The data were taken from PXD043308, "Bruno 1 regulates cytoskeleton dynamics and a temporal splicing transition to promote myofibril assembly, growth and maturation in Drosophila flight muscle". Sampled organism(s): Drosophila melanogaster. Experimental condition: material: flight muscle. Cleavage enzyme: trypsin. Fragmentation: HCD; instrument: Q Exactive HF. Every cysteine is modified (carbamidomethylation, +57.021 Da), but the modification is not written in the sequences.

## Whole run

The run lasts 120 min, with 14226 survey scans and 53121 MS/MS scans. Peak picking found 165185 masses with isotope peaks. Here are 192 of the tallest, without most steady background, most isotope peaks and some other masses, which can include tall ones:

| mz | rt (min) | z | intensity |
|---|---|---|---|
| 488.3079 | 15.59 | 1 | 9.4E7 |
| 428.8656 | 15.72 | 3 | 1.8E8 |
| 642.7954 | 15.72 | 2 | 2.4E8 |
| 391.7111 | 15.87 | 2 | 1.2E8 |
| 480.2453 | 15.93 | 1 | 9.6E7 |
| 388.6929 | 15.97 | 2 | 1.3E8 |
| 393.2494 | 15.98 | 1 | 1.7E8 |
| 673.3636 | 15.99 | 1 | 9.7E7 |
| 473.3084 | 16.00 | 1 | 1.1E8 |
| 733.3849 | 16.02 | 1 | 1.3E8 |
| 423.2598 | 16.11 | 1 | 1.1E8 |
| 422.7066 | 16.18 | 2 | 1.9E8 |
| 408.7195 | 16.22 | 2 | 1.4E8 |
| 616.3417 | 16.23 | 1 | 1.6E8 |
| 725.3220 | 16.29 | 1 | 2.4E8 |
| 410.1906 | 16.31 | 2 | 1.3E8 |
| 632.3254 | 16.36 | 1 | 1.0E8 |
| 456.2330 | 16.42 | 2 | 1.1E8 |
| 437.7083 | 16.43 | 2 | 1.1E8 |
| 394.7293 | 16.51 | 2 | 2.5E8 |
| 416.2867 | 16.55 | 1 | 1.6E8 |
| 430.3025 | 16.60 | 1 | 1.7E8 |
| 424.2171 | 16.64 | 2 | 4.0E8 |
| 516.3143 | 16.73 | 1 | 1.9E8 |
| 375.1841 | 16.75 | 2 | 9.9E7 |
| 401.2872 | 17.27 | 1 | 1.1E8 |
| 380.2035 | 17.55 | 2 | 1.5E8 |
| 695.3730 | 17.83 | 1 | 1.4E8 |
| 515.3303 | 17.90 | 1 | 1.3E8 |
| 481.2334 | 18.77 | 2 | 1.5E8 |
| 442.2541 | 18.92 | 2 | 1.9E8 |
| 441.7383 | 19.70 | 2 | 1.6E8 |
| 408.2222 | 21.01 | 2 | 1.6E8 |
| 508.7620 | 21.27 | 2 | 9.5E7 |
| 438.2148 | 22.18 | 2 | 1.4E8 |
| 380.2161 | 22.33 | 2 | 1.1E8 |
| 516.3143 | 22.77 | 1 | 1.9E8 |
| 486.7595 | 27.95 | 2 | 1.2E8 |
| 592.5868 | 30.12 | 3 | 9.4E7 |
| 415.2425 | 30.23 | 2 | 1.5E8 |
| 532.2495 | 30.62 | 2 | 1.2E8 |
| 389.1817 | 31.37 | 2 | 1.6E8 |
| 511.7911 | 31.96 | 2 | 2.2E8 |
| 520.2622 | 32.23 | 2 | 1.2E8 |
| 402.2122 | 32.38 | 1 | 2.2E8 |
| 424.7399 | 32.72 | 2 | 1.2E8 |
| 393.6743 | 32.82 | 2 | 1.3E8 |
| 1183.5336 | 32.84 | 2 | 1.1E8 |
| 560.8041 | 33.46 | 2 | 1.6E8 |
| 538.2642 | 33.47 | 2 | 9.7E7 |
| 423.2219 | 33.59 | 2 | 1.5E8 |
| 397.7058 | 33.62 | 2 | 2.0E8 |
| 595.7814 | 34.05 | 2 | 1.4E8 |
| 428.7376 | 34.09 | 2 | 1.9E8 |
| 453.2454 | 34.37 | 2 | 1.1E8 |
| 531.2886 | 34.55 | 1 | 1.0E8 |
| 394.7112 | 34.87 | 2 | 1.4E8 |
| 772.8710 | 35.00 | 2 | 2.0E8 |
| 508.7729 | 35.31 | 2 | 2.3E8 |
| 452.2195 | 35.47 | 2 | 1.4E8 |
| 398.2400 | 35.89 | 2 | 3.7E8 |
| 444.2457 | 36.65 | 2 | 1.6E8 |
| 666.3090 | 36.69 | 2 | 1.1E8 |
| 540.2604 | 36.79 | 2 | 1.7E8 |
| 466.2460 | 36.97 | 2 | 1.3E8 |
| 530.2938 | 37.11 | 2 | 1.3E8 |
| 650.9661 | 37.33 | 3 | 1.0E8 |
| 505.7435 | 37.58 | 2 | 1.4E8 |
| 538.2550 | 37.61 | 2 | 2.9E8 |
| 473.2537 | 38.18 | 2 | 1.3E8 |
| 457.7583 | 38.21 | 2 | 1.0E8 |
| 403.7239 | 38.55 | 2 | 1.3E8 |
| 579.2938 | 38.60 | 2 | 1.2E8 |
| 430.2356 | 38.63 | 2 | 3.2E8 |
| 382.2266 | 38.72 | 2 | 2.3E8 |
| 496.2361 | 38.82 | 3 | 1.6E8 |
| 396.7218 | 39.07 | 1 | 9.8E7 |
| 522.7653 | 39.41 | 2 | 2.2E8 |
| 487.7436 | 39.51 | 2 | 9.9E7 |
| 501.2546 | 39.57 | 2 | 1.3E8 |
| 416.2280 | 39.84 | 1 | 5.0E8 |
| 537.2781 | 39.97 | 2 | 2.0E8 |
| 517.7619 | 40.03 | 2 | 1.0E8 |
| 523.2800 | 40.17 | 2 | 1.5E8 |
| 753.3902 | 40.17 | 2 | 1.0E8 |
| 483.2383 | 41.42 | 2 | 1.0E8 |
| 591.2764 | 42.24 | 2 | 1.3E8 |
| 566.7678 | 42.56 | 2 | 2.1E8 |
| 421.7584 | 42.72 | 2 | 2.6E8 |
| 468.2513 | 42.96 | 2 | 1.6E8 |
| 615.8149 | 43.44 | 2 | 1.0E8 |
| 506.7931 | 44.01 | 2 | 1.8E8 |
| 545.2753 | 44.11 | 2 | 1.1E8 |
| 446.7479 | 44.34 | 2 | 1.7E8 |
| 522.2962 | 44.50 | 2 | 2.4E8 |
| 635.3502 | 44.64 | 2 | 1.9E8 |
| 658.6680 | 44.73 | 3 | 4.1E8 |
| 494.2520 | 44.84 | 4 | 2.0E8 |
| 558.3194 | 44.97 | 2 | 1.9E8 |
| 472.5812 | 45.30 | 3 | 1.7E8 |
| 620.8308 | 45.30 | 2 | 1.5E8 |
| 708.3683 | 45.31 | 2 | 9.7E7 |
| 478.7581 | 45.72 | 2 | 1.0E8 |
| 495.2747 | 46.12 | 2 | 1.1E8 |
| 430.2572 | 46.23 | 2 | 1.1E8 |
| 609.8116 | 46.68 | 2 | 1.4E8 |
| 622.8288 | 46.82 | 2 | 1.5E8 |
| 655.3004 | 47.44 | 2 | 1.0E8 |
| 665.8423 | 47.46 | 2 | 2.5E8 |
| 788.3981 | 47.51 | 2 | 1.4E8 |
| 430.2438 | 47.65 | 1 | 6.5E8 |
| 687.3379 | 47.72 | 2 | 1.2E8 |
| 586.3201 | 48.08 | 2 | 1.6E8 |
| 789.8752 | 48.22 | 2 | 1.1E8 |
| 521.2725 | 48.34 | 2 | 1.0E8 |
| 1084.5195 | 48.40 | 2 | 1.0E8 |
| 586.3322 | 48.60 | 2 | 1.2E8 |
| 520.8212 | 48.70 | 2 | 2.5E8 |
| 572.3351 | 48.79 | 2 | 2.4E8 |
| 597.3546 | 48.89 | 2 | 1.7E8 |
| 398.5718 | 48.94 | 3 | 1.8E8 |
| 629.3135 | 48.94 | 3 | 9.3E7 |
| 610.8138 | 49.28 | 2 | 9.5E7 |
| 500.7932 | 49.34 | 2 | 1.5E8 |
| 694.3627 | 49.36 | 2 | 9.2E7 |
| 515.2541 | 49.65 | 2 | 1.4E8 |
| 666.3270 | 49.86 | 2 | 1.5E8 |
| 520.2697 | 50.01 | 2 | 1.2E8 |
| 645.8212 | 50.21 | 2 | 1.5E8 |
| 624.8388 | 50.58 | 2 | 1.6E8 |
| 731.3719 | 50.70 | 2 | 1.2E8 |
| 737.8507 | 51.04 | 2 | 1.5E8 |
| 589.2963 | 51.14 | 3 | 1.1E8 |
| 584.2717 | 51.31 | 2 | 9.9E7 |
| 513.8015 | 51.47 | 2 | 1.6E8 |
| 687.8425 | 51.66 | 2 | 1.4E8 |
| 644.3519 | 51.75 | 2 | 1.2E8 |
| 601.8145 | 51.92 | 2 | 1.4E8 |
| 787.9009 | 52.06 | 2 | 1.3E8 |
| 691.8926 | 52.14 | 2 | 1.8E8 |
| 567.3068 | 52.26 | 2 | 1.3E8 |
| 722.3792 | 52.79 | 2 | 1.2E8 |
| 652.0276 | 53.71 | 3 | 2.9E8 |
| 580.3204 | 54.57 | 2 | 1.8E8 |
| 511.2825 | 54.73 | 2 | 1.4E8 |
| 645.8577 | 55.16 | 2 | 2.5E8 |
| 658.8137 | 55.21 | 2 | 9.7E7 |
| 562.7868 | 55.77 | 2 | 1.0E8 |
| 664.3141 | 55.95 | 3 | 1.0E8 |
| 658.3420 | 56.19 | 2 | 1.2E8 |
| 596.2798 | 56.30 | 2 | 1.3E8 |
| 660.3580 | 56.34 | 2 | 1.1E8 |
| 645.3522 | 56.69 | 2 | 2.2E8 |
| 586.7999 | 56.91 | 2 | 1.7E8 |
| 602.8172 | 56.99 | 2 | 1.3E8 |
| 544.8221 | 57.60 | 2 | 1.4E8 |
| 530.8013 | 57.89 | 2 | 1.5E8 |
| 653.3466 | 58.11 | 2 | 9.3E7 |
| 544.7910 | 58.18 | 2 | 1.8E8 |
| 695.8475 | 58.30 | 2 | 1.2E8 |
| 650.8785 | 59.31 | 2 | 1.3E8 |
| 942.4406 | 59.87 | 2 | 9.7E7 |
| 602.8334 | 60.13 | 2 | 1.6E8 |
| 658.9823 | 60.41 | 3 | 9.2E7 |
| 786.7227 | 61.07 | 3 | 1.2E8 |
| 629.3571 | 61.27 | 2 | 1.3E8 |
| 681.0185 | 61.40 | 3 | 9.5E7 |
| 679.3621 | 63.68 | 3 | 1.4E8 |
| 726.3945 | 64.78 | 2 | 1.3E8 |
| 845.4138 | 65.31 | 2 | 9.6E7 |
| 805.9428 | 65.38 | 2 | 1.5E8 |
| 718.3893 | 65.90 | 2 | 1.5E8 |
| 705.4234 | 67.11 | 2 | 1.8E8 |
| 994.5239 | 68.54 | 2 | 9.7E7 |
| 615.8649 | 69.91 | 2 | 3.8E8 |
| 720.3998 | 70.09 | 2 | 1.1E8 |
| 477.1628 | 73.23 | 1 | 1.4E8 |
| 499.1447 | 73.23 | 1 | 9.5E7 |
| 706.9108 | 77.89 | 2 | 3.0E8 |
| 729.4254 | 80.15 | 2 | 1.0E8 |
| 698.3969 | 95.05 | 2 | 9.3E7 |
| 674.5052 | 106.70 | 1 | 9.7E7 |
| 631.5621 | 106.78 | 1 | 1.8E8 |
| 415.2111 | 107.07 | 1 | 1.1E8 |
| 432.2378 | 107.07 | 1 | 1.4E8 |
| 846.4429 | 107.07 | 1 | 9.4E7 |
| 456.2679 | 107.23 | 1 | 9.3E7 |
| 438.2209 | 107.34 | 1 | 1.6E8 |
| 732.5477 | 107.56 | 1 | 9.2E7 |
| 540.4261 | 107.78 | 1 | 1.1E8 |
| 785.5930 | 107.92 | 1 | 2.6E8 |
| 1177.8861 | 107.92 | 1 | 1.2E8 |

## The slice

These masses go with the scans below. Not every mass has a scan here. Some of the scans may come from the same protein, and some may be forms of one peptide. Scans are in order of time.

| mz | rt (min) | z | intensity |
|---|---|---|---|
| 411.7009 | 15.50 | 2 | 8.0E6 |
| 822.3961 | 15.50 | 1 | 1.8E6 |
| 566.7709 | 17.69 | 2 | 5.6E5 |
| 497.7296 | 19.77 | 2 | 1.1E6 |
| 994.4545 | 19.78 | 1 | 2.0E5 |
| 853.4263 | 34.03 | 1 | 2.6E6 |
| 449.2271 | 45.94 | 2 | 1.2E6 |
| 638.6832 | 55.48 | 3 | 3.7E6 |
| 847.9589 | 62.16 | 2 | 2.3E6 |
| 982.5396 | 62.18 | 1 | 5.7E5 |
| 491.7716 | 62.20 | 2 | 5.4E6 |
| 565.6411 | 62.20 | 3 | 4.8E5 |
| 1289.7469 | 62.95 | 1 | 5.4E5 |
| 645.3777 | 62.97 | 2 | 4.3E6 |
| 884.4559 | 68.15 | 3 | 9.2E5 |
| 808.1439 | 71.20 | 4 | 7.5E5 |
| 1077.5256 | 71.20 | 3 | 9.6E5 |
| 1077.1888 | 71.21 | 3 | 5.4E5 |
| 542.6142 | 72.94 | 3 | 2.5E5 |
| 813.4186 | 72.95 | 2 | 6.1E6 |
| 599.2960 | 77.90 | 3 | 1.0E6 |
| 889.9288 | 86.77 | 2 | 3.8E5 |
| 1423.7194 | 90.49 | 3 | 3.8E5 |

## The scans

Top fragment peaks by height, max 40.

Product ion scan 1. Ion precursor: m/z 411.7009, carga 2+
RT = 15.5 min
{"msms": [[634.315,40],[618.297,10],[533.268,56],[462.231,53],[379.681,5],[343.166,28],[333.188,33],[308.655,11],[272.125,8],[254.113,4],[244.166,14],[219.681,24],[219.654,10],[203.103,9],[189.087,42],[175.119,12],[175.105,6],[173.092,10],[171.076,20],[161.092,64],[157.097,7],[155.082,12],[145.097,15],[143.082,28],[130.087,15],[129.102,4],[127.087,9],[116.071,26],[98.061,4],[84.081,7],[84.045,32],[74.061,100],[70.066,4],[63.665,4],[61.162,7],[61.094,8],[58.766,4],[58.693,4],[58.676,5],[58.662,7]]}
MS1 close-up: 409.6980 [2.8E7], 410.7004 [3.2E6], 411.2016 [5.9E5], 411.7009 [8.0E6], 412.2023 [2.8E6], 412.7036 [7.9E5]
Candidates, best first:
1. TSTAESAR - near certain, 99%
Source protein: Apolipophorins (apolpp, Q9V496)
Peak labels:
74.061,a1
84.045,immonium E-H2O
145.097,internal TA-CO
155.082,internal TA-H2O
161.092,a2
171.076,b2-H2O
173.092,internal TA
175.119,y1
189.087,b2
272.125,b3-H2O
308.655,y6-H2O++
333.188,y3
462.231,y4
533.268,y5
634.315,y6

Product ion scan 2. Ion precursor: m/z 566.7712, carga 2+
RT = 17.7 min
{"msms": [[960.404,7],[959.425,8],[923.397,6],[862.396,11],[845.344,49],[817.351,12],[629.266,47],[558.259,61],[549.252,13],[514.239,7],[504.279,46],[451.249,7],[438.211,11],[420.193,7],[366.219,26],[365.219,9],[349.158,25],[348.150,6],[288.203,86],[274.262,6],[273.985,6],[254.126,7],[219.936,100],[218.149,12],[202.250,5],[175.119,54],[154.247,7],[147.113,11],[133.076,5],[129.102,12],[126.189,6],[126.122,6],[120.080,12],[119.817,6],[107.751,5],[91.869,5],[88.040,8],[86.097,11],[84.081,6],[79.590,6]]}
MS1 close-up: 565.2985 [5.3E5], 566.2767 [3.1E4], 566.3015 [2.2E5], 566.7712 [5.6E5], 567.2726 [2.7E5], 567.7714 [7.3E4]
Candidates, best first:
1. NRNEDSELR - near certain, 99%
Source protein: Apolipophorins (apolpp, Q9V496)
Peak labels:
86.097,immonium L/I
88.040,immonium D
175.119,y1
254.126,b2-NH3
288.203,y2
504.279,y4
514.239,b4
558.259,parent-NH3++
629.266,b5
817.351,a7
845.344,b7
862.396,y7

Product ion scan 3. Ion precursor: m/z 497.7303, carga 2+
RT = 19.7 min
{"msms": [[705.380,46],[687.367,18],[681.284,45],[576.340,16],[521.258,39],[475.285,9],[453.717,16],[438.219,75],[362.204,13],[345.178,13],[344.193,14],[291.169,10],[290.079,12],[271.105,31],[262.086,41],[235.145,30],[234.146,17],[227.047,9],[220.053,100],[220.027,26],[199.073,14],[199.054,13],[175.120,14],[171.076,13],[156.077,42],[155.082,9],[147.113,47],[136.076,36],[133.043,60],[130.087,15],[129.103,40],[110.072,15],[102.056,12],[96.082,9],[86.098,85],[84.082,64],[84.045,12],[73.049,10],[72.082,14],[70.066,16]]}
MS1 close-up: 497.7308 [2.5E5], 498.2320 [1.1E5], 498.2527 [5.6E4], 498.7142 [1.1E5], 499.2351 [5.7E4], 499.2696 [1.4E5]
Candidates, best first:
1. CEETLQSK - near certain, 99%
Source protein: Apolipophorins (apolpp, Q9V496)
Peak labels:
84.045,immonium E-H2O
84.082,immonium K-NH3
86.098,immonium L/I
102.056,immonium E
129.103,y1-H2O
130.087,y1-NH3
133.043,a1
147.113,y1
234.146,y2
262.086,a2
290.079,b2
344.193,y3-H2O
345.178,y3-NH3
362.204,y3
475.285,y4
576.340,y5
687.367,y6-H2O
705.380,y6

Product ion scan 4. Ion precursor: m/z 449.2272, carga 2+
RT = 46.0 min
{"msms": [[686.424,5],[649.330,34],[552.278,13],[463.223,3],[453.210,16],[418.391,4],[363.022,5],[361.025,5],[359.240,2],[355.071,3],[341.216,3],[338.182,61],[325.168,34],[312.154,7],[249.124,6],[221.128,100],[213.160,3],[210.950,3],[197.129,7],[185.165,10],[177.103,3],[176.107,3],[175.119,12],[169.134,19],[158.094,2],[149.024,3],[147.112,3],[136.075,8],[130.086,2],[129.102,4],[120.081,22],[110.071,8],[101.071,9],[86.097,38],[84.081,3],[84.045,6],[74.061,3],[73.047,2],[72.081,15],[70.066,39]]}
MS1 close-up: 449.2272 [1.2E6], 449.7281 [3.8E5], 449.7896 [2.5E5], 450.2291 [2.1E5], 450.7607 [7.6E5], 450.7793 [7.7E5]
Candidates, best first:
1. TFPVDYR - near certain, 99%
Source protein: Apolipophorins (apolpp, Q9V496)
Peak labels:
70.066,immonium P
72.081,immonium V
74.061,a1
120.081,immonium F
136.075,immonium Y
158.094,y1-NH3
169.134,internal PV-CO
175.119,y1
197.129,internal PV
221.128,a2
249.124,b2
312.154,internal PVD
325.168,y5++
338.182,y2
453.210,y3
552.278,y4
649.330,y5

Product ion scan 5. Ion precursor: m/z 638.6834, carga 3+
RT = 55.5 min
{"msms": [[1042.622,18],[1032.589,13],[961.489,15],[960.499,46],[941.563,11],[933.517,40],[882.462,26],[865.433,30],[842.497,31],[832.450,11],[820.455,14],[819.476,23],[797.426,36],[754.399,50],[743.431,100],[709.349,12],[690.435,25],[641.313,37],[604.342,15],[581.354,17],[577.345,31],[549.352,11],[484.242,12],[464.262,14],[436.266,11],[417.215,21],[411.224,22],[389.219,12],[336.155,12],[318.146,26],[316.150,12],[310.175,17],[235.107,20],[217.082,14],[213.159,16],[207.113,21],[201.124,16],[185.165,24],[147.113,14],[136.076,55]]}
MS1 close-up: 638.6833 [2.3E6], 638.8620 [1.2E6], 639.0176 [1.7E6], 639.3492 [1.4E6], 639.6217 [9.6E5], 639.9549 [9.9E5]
Candidates, best first:
1. IVNHLIENVQLTETYK - near certain, 99%
Source protein: Apolipophorins (apolpp, Q9V496)
Peak labels:
136.076,immonium Y
147.113,y1
185.165,a2
213.159,b2
310.175,y2
411.224,y3
436.266,a4
464.262,b4
549.352,a5
577.345,b5
641.313,y5
690.435,b6
754.399,y6
819.476,b7
865.433,y7-NH3
882.462,y7
933.517,b8
1032.589,b9
Probable second peptide in the scan: YATVVPSGIEIK (2+), giving b2 235.107, b3 336.155, y7 743.431, y8 842.497, y9 941.563, y10 1042.622

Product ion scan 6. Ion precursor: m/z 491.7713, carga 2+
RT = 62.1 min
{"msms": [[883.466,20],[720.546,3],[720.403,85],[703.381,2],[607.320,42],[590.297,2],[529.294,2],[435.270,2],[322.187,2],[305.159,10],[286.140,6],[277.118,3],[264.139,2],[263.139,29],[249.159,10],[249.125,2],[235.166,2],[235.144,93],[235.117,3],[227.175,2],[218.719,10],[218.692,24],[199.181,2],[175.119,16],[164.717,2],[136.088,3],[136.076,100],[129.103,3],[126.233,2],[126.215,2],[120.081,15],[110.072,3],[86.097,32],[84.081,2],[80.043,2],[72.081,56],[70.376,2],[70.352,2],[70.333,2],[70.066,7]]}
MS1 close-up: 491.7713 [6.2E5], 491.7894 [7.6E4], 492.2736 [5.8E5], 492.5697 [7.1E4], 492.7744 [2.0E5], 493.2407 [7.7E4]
Candidates, best first:
1. VYLDGLFR - near certain, 99%
Source protein: Apolipophorins (apolpp, Q9V496)
Peak labels:
72.081,immonium V
86.097,immonium L/I
120.081,immonium F
136.076,immonium Y
175.119,y1
235.144,a2
263.139,b2
286.140,internal LDG
305.159,y2-NH3
322.187,y2
435.270,y3
590.297,y5-NH3
607.320,y5
703.381,y6-NH3
720.403,y6
883.466,y7

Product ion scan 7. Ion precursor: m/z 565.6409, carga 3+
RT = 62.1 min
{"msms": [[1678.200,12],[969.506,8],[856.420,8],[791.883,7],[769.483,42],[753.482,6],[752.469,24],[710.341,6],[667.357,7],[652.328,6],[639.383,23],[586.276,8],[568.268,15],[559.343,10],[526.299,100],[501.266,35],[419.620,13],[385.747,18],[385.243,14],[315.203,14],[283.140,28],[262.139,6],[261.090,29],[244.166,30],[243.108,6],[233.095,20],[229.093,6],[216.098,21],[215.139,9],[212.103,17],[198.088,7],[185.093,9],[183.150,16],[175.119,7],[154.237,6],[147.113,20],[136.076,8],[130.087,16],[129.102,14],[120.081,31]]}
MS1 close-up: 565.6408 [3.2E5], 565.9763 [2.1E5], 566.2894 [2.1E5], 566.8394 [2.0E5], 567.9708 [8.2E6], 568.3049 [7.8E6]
Candidates, best first:
1. ETLNQAASQLLPNAPK - very likely, 90%
Source protein: Apolipophorins (apolpp, Q9V496)
Peak labels:
129.102,y1-H2O
130.087,y1-NH3
147.113,y1
244.166,y2
283.140,internal PNA
315.203,y3
526.299,y5
568.268,b5-H2O
639.383,y6
710.341,b7-H2O
752.469,y7

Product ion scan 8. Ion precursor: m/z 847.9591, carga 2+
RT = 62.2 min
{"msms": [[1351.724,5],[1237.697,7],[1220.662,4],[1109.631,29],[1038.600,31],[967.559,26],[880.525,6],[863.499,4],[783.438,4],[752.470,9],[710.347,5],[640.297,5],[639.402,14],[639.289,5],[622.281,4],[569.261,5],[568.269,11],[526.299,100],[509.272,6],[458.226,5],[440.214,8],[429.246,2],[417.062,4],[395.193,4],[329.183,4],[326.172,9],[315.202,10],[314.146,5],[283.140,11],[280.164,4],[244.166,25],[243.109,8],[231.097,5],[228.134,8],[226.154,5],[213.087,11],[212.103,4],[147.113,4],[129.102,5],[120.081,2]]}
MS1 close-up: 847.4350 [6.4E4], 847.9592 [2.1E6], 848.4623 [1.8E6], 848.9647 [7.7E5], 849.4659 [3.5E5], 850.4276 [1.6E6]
The same neutral mass as scan 7, at another charge and at about the same time. Shared peaks include that scan's y1, y2, y3, y5 and y7.
Candidates, best first:
1. ETLNQAASQLLPNAPK - near certain, 99%
Source protein: Apolipophorins (apolpp, Q9V496)
Peak labels:
129.102,y1-H2O
147.113,y1
212.103,internal PN
213.087,b2-H2O
226.154,y2-H2O
228.134,internal LN
231.097,b2
243.109,internal NQ
244.166,y2
283.140,internal PNA
314.146,internal NQA
315.202,y3
326.172,b3-H2O
329.183,internal TLN
429.246,y4
440.214,b4-H2O
458.226,b4
509.272,y5-NH3
526.299,y5
568.269,b5-H2O
569.261,b5-NH3
640.297,b6-NH3
710.347,b7-H2O
752.470,y7
783.438,y15++
863.499,y8-NH3
880.525,y8
967.559,y9
1038.600,y10
1109.631,y11
1220.662,y12-NH3
1237.697,y12
1351.724,y13

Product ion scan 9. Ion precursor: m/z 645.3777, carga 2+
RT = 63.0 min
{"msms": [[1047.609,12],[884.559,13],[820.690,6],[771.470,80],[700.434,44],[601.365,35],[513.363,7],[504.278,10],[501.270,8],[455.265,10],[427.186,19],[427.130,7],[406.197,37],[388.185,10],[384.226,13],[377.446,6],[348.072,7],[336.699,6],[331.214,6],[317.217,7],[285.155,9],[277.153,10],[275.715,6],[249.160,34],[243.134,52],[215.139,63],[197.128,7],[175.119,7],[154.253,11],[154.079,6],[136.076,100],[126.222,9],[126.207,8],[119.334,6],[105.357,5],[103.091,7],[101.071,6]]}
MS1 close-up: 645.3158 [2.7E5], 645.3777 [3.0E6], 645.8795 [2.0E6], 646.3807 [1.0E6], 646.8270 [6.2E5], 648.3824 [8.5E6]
Candidates, best first:
1. ELYIAVGNLVAK - near certain, 99%
Source protein: Apolipophorins (apolpp, Q9V496)
Peak labels:
136.076,immonium Y
215.139,a2
243.134,b2
249.160,internal LY-CO
277.153,internal LY
285.155,internal GNL
317.217,y3
384.226,internal VGNL
388.185,b3-H2O
406.197,b3
501.270,b4-H2O
601.365,y6
700.434,y7
771.470,y8
884.559,y9
1047.609,y10

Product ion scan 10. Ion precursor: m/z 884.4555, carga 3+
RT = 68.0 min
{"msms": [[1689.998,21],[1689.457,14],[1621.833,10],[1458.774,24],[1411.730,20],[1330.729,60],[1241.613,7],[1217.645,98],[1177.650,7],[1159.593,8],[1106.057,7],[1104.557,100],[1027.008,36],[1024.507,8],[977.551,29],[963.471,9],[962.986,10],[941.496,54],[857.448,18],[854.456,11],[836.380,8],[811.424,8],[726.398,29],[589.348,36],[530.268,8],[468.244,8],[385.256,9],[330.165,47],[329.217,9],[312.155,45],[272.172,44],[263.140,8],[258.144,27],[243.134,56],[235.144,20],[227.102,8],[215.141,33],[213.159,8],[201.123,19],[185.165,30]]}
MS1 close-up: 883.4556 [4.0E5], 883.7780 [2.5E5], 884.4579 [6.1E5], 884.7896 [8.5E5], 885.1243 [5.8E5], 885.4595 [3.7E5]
Candidates, best first:
1. LESLGVGASTDYQIIYSQHGFLPR - near certain, 99%
Source protein: Apolipophorins (apolpp, Q9V496)
Peak labels:
201.123,internal SL
215.141,a2
243.134,b2
258.144,internal SLG
272.172,y2
312.155,b3-H2O
330.165,b3
385.256,y3
589.348,y5
726.398,y6
811.424,y13++
854.456,y7
941.496,y8
962.986,y16++
1027.008,y18++
1104.557,y9
1217.645,y10
1330.729,y11
1458.774,y12
1621.833,y13

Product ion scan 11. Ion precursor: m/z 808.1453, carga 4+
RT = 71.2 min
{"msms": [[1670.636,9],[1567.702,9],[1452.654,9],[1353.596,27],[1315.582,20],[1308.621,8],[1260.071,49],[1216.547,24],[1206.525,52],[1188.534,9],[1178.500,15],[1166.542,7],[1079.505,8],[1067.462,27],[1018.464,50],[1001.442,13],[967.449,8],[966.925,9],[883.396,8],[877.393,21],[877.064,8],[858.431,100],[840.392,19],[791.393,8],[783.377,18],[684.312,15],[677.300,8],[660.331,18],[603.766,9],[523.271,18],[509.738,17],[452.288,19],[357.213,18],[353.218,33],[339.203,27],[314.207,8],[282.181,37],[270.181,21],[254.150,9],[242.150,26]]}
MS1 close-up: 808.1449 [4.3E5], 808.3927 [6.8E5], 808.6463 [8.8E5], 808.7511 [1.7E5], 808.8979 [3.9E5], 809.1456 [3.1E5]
Candidates, best first:
1. AVVSLLQSGIEAEHEVDVFGMCPTHTSTSK - very likely, 90%
Source protein: Apolipophorins (apolpp, Q9V496)
Peak labels:
242.150,internal LQ
270.181,b3
314.207,internal SLL
339.203,b4-H2O
357.213,b4
452.288,b5-H2O
509.738,y9++
523.271,y5
603.766,y11++
660.331,y6
677.300,y12++
858.431,y8
966.925,y17++
1001.442,y9-NH3
1018.464,y9
1206.525,y11
1216.547,y22++
1260.071,y23++
1315.582,y24-NH3++
1353.596,y12
1452.654,y13
1567.702,y14

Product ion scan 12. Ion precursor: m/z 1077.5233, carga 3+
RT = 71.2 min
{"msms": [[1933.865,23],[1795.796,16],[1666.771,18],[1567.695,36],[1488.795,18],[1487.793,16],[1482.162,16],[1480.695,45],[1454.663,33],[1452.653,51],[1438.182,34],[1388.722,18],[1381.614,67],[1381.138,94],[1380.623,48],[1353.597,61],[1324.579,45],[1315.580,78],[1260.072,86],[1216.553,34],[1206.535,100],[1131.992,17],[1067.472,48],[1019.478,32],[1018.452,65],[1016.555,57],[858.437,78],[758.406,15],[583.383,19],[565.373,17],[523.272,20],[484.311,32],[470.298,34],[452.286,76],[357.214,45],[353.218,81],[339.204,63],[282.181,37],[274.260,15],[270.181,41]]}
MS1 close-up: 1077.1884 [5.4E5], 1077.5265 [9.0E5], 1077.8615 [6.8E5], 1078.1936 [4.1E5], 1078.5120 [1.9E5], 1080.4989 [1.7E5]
Candidates, best first:
1. AVVSLLQSGIEAEHEVDVFGMCPTHTSTSK at M+1 - near certain, 98%
Source protein: Apolipophorins (apolpp, Q9V496)
Peak labels:
270.181,b3
339.204,b4-H2O
357.214,b4
452.286,b5-H2O
470.298,b5
523.272,y5
565.373,b6-H2O
583.383,b6
858.437,y8
1018.452,y9
1206.535,y11
1216.553,y22++
1260.072,y23++
1315.580,y24-NH3++
1353.597,y12
1380.623,y25++
1452.653,y13
1480.695,y27++
1567.695,y14
1666.771,y15
1795.796,y16

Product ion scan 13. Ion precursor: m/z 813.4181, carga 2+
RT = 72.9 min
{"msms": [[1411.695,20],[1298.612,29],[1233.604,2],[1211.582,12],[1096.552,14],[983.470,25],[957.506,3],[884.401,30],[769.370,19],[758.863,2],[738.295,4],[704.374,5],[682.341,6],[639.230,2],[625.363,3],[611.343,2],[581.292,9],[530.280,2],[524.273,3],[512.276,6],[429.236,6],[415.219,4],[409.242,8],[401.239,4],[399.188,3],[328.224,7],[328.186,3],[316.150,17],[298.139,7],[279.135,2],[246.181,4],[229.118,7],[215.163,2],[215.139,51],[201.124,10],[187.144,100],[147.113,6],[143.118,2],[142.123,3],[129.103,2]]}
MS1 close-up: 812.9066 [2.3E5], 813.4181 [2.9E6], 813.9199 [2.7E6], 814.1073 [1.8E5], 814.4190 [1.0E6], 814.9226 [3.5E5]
Candidates, best first:
1. TILSDLVDSTGDYVK - near certain, 99%
Source protein: Apolipophorins (apolpp, Q9V496)
Peak labels:
129.103,y1-H2O
147.113,y1
187.144,a2
201.124,internal LS
215.139,b2
229.118,internal DL
246.181,y2
298.139,internal LSD-H2O
316.150,internal LSD
328.186,internal DLV
328.224,b3
409.242,y3
415.219,internal SDLV
429.236,internal ILSD
512.276,b5-H2O
524.273,y4
530.280,b5
581.292,y5
682.341,y6
769.370,y7
884.401,y8
983.470,y9
1096.552,y10
1211.582,y11
1298.612,y12
1411.695,y13

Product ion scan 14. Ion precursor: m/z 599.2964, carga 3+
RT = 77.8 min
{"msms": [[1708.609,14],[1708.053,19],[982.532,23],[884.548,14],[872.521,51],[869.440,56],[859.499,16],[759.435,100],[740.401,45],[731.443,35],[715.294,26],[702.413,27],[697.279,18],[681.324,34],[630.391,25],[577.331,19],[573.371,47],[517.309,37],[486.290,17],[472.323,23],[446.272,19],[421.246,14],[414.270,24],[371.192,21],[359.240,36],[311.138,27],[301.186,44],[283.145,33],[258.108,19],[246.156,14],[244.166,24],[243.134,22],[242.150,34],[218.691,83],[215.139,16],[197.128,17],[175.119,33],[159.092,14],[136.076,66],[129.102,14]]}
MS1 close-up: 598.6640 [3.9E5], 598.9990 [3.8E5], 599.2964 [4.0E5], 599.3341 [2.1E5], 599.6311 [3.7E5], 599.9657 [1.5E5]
Candidates, best first:
1. QENVEDVLEYYLGPK - near certain, 99%
Source protein: Apolipophorins (apolpp, Q9V496)
Peak labels:
129.102,y1-H2O
136.076,immonium Y
244.166,y2
258.108,b2
301.186,y3
414.270,y4
577.331,y5
697.279,b6-H2O
715.294,b6
740.401,y6
869.440,y7
982.532,y8

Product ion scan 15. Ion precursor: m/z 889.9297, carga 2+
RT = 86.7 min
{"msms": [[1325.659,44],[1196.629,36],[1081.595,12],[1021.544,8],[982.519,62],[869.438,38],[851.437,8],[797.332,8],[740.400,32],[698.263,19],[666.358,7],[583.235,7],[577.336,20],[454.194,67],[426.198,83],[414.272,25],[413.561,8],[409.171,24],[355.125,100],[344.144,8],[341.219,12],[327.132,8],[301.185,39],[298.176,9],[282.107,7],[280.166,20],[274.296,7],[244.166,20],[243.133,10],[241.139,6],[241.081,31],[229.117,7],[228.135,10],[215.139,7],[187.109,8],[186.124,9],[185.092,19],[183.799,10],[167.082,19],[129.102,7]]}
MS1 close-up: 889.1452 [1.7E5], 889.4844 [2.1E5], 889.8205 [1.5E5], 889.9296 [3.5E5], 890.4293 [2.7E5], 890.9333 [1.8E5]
Against scan 14, this peptide measures about 17.02 Da lighter. Shared peaks include scan 14's y2, y3, y4, y5, y6, y7 and y8. Shifted by that mass: scan 14's b2 to 241.081, b6 to 698.263.
Candidates, best first:
1. [Gln->pyro-Glu]-QENVEDVLEYYLGPK - near certain, 99%
Source protein: Apolipophorins (apolpp, Q9V496)
Peak labels:
129.102,y1-H2O
215.139,internal LE-CO
229.117,internal VE
241.081,b2
243.133,internal LE
244.166,y2
301.185,y3
327.132,a3
344.144,internal VED
355.125,b3
414.272,y4
426.198,a4
454.194,b4
577.336,y5
583.235,b5
698.263,b6
740.400,y6
797.332,b7
851.437,y7-H2O
869.438,y7
982.519,y8
1081.595,y9
1196.629,y10
1325.659,y11

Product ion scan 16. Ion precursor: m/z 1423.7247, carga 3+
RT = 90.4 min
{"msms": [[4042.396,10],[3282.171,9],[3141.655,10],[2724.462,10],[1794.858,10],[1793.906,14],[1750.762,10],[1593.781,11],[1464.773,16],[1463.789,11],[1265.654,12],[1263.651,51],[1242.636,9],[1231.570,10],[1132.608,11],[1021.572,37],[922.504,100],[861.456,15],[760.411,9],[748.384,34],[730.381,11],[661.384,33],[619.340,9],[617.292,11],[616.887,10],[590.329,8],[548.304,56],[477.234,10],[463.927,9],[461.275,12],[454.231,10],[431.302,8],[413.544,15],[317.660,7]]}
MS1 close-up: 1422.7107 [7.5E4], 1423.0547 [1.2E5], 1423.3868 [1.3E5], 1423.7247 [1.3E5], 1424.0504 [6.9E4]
Candidates, best first:
1. IEAYLSAISCPNAEVANQISEIVNSETVNQVGGFISSNLK at M+3 - likely, 80%
Source protein: Apolipophorins (apolpp, Q9V496), if the peptide is right
Peak labels:
461.275,y4
477.234,b4
548.304,y5
590.329,b5
661.384,y6
730.381,b7-H2O
748.384,b7
861.456,b8
922.504,y9
1021.572,y10
1132.608,y11-NH3
1263.651,y12
1463.789,y14
1793.906,y17

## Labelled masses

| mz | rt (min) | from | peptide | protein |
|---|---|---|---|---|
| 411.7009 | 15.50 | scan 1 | TSTAESAR | apolpp |
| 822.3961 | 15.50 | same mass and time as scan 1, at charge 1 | TSTAESAR | apolpp |
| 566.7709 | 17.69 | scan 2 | NRNEDSELR | apolpp |
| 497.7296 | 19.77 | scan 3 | CEETLQSK | apolpp |
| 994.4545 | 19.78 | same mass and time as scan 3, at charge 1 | CEETLQSK | apolpp |
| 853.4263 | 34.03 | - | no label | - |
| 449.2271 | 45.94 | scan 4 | TFPVDYR | apolpp |
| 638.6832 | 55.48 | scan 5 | IVNHLIENVQLTETYK | apolpp |
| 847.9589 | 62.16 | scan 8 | ETLNQAASQLLPNAPK | apolpp |
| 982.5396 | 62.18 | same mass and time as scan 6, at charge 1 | VYLDGLFR | apolpp |
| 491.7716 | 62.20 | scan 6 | VYLDGLFR | apolpp |
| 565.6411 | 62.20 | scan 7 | ETLNQAASQLLPNAPK | apolpp |
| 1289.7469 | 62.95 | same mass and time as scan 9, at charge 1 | ELYIAVGNLVAK | apolpp |
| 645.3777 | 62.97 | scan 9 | ELYIAVGNLVAK | apolpp |
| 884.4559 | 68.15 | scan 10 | LESLGVGASTDYQIIYSQHGFLPR | apolpp |
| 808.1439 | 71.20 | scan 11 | AVVSLLQSGIEAEHEVDVFGMCPTHTSTSK | apolpp |
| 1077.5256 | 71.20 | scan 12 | AVVSLLQSGIEAEHEVDVFGMCPTHTSTSK at M+1 | apolpp |
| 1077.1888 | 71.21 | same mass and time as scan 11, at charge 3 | AVVSLLQSGIEAEHEVDVFGMCPTHTSTSK | apolpp |
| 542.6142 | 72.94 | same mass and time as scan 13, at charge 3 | TILSDLVDSTGDYVK | apolpp |
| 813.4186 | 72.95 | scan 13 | TILSDLVDSTGDYVK | apolpp |
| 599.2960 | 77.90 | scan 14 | QENVEDVLEYYLGPK | apolpp |
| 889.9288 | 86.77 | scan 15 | [Gln->pyro-Glu]-QENVEDVLEYYLGPK | apolpp |
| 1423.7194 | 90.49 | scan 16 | IEAYLSAISCPNAEVANQISEIVNSETVNQVGGFISSNLK at M+3 (uncertain) | apolpp, if the peptide is right |

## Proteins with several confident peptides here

- Scans 1, 2, 3, 4, 5, 6, 7, 8, 9, 10, 11, 12, 13, 14 and 15: 12 peptides of Apolipophorins (apolpp, Q9V496). These scans cover residues 147-176, 229-244, 303-317, 356-371, 401-428, 511-518, 525-533, 598-604, 616-639 and 663-677 of its 3351 residues. Scan 16 may belong here too.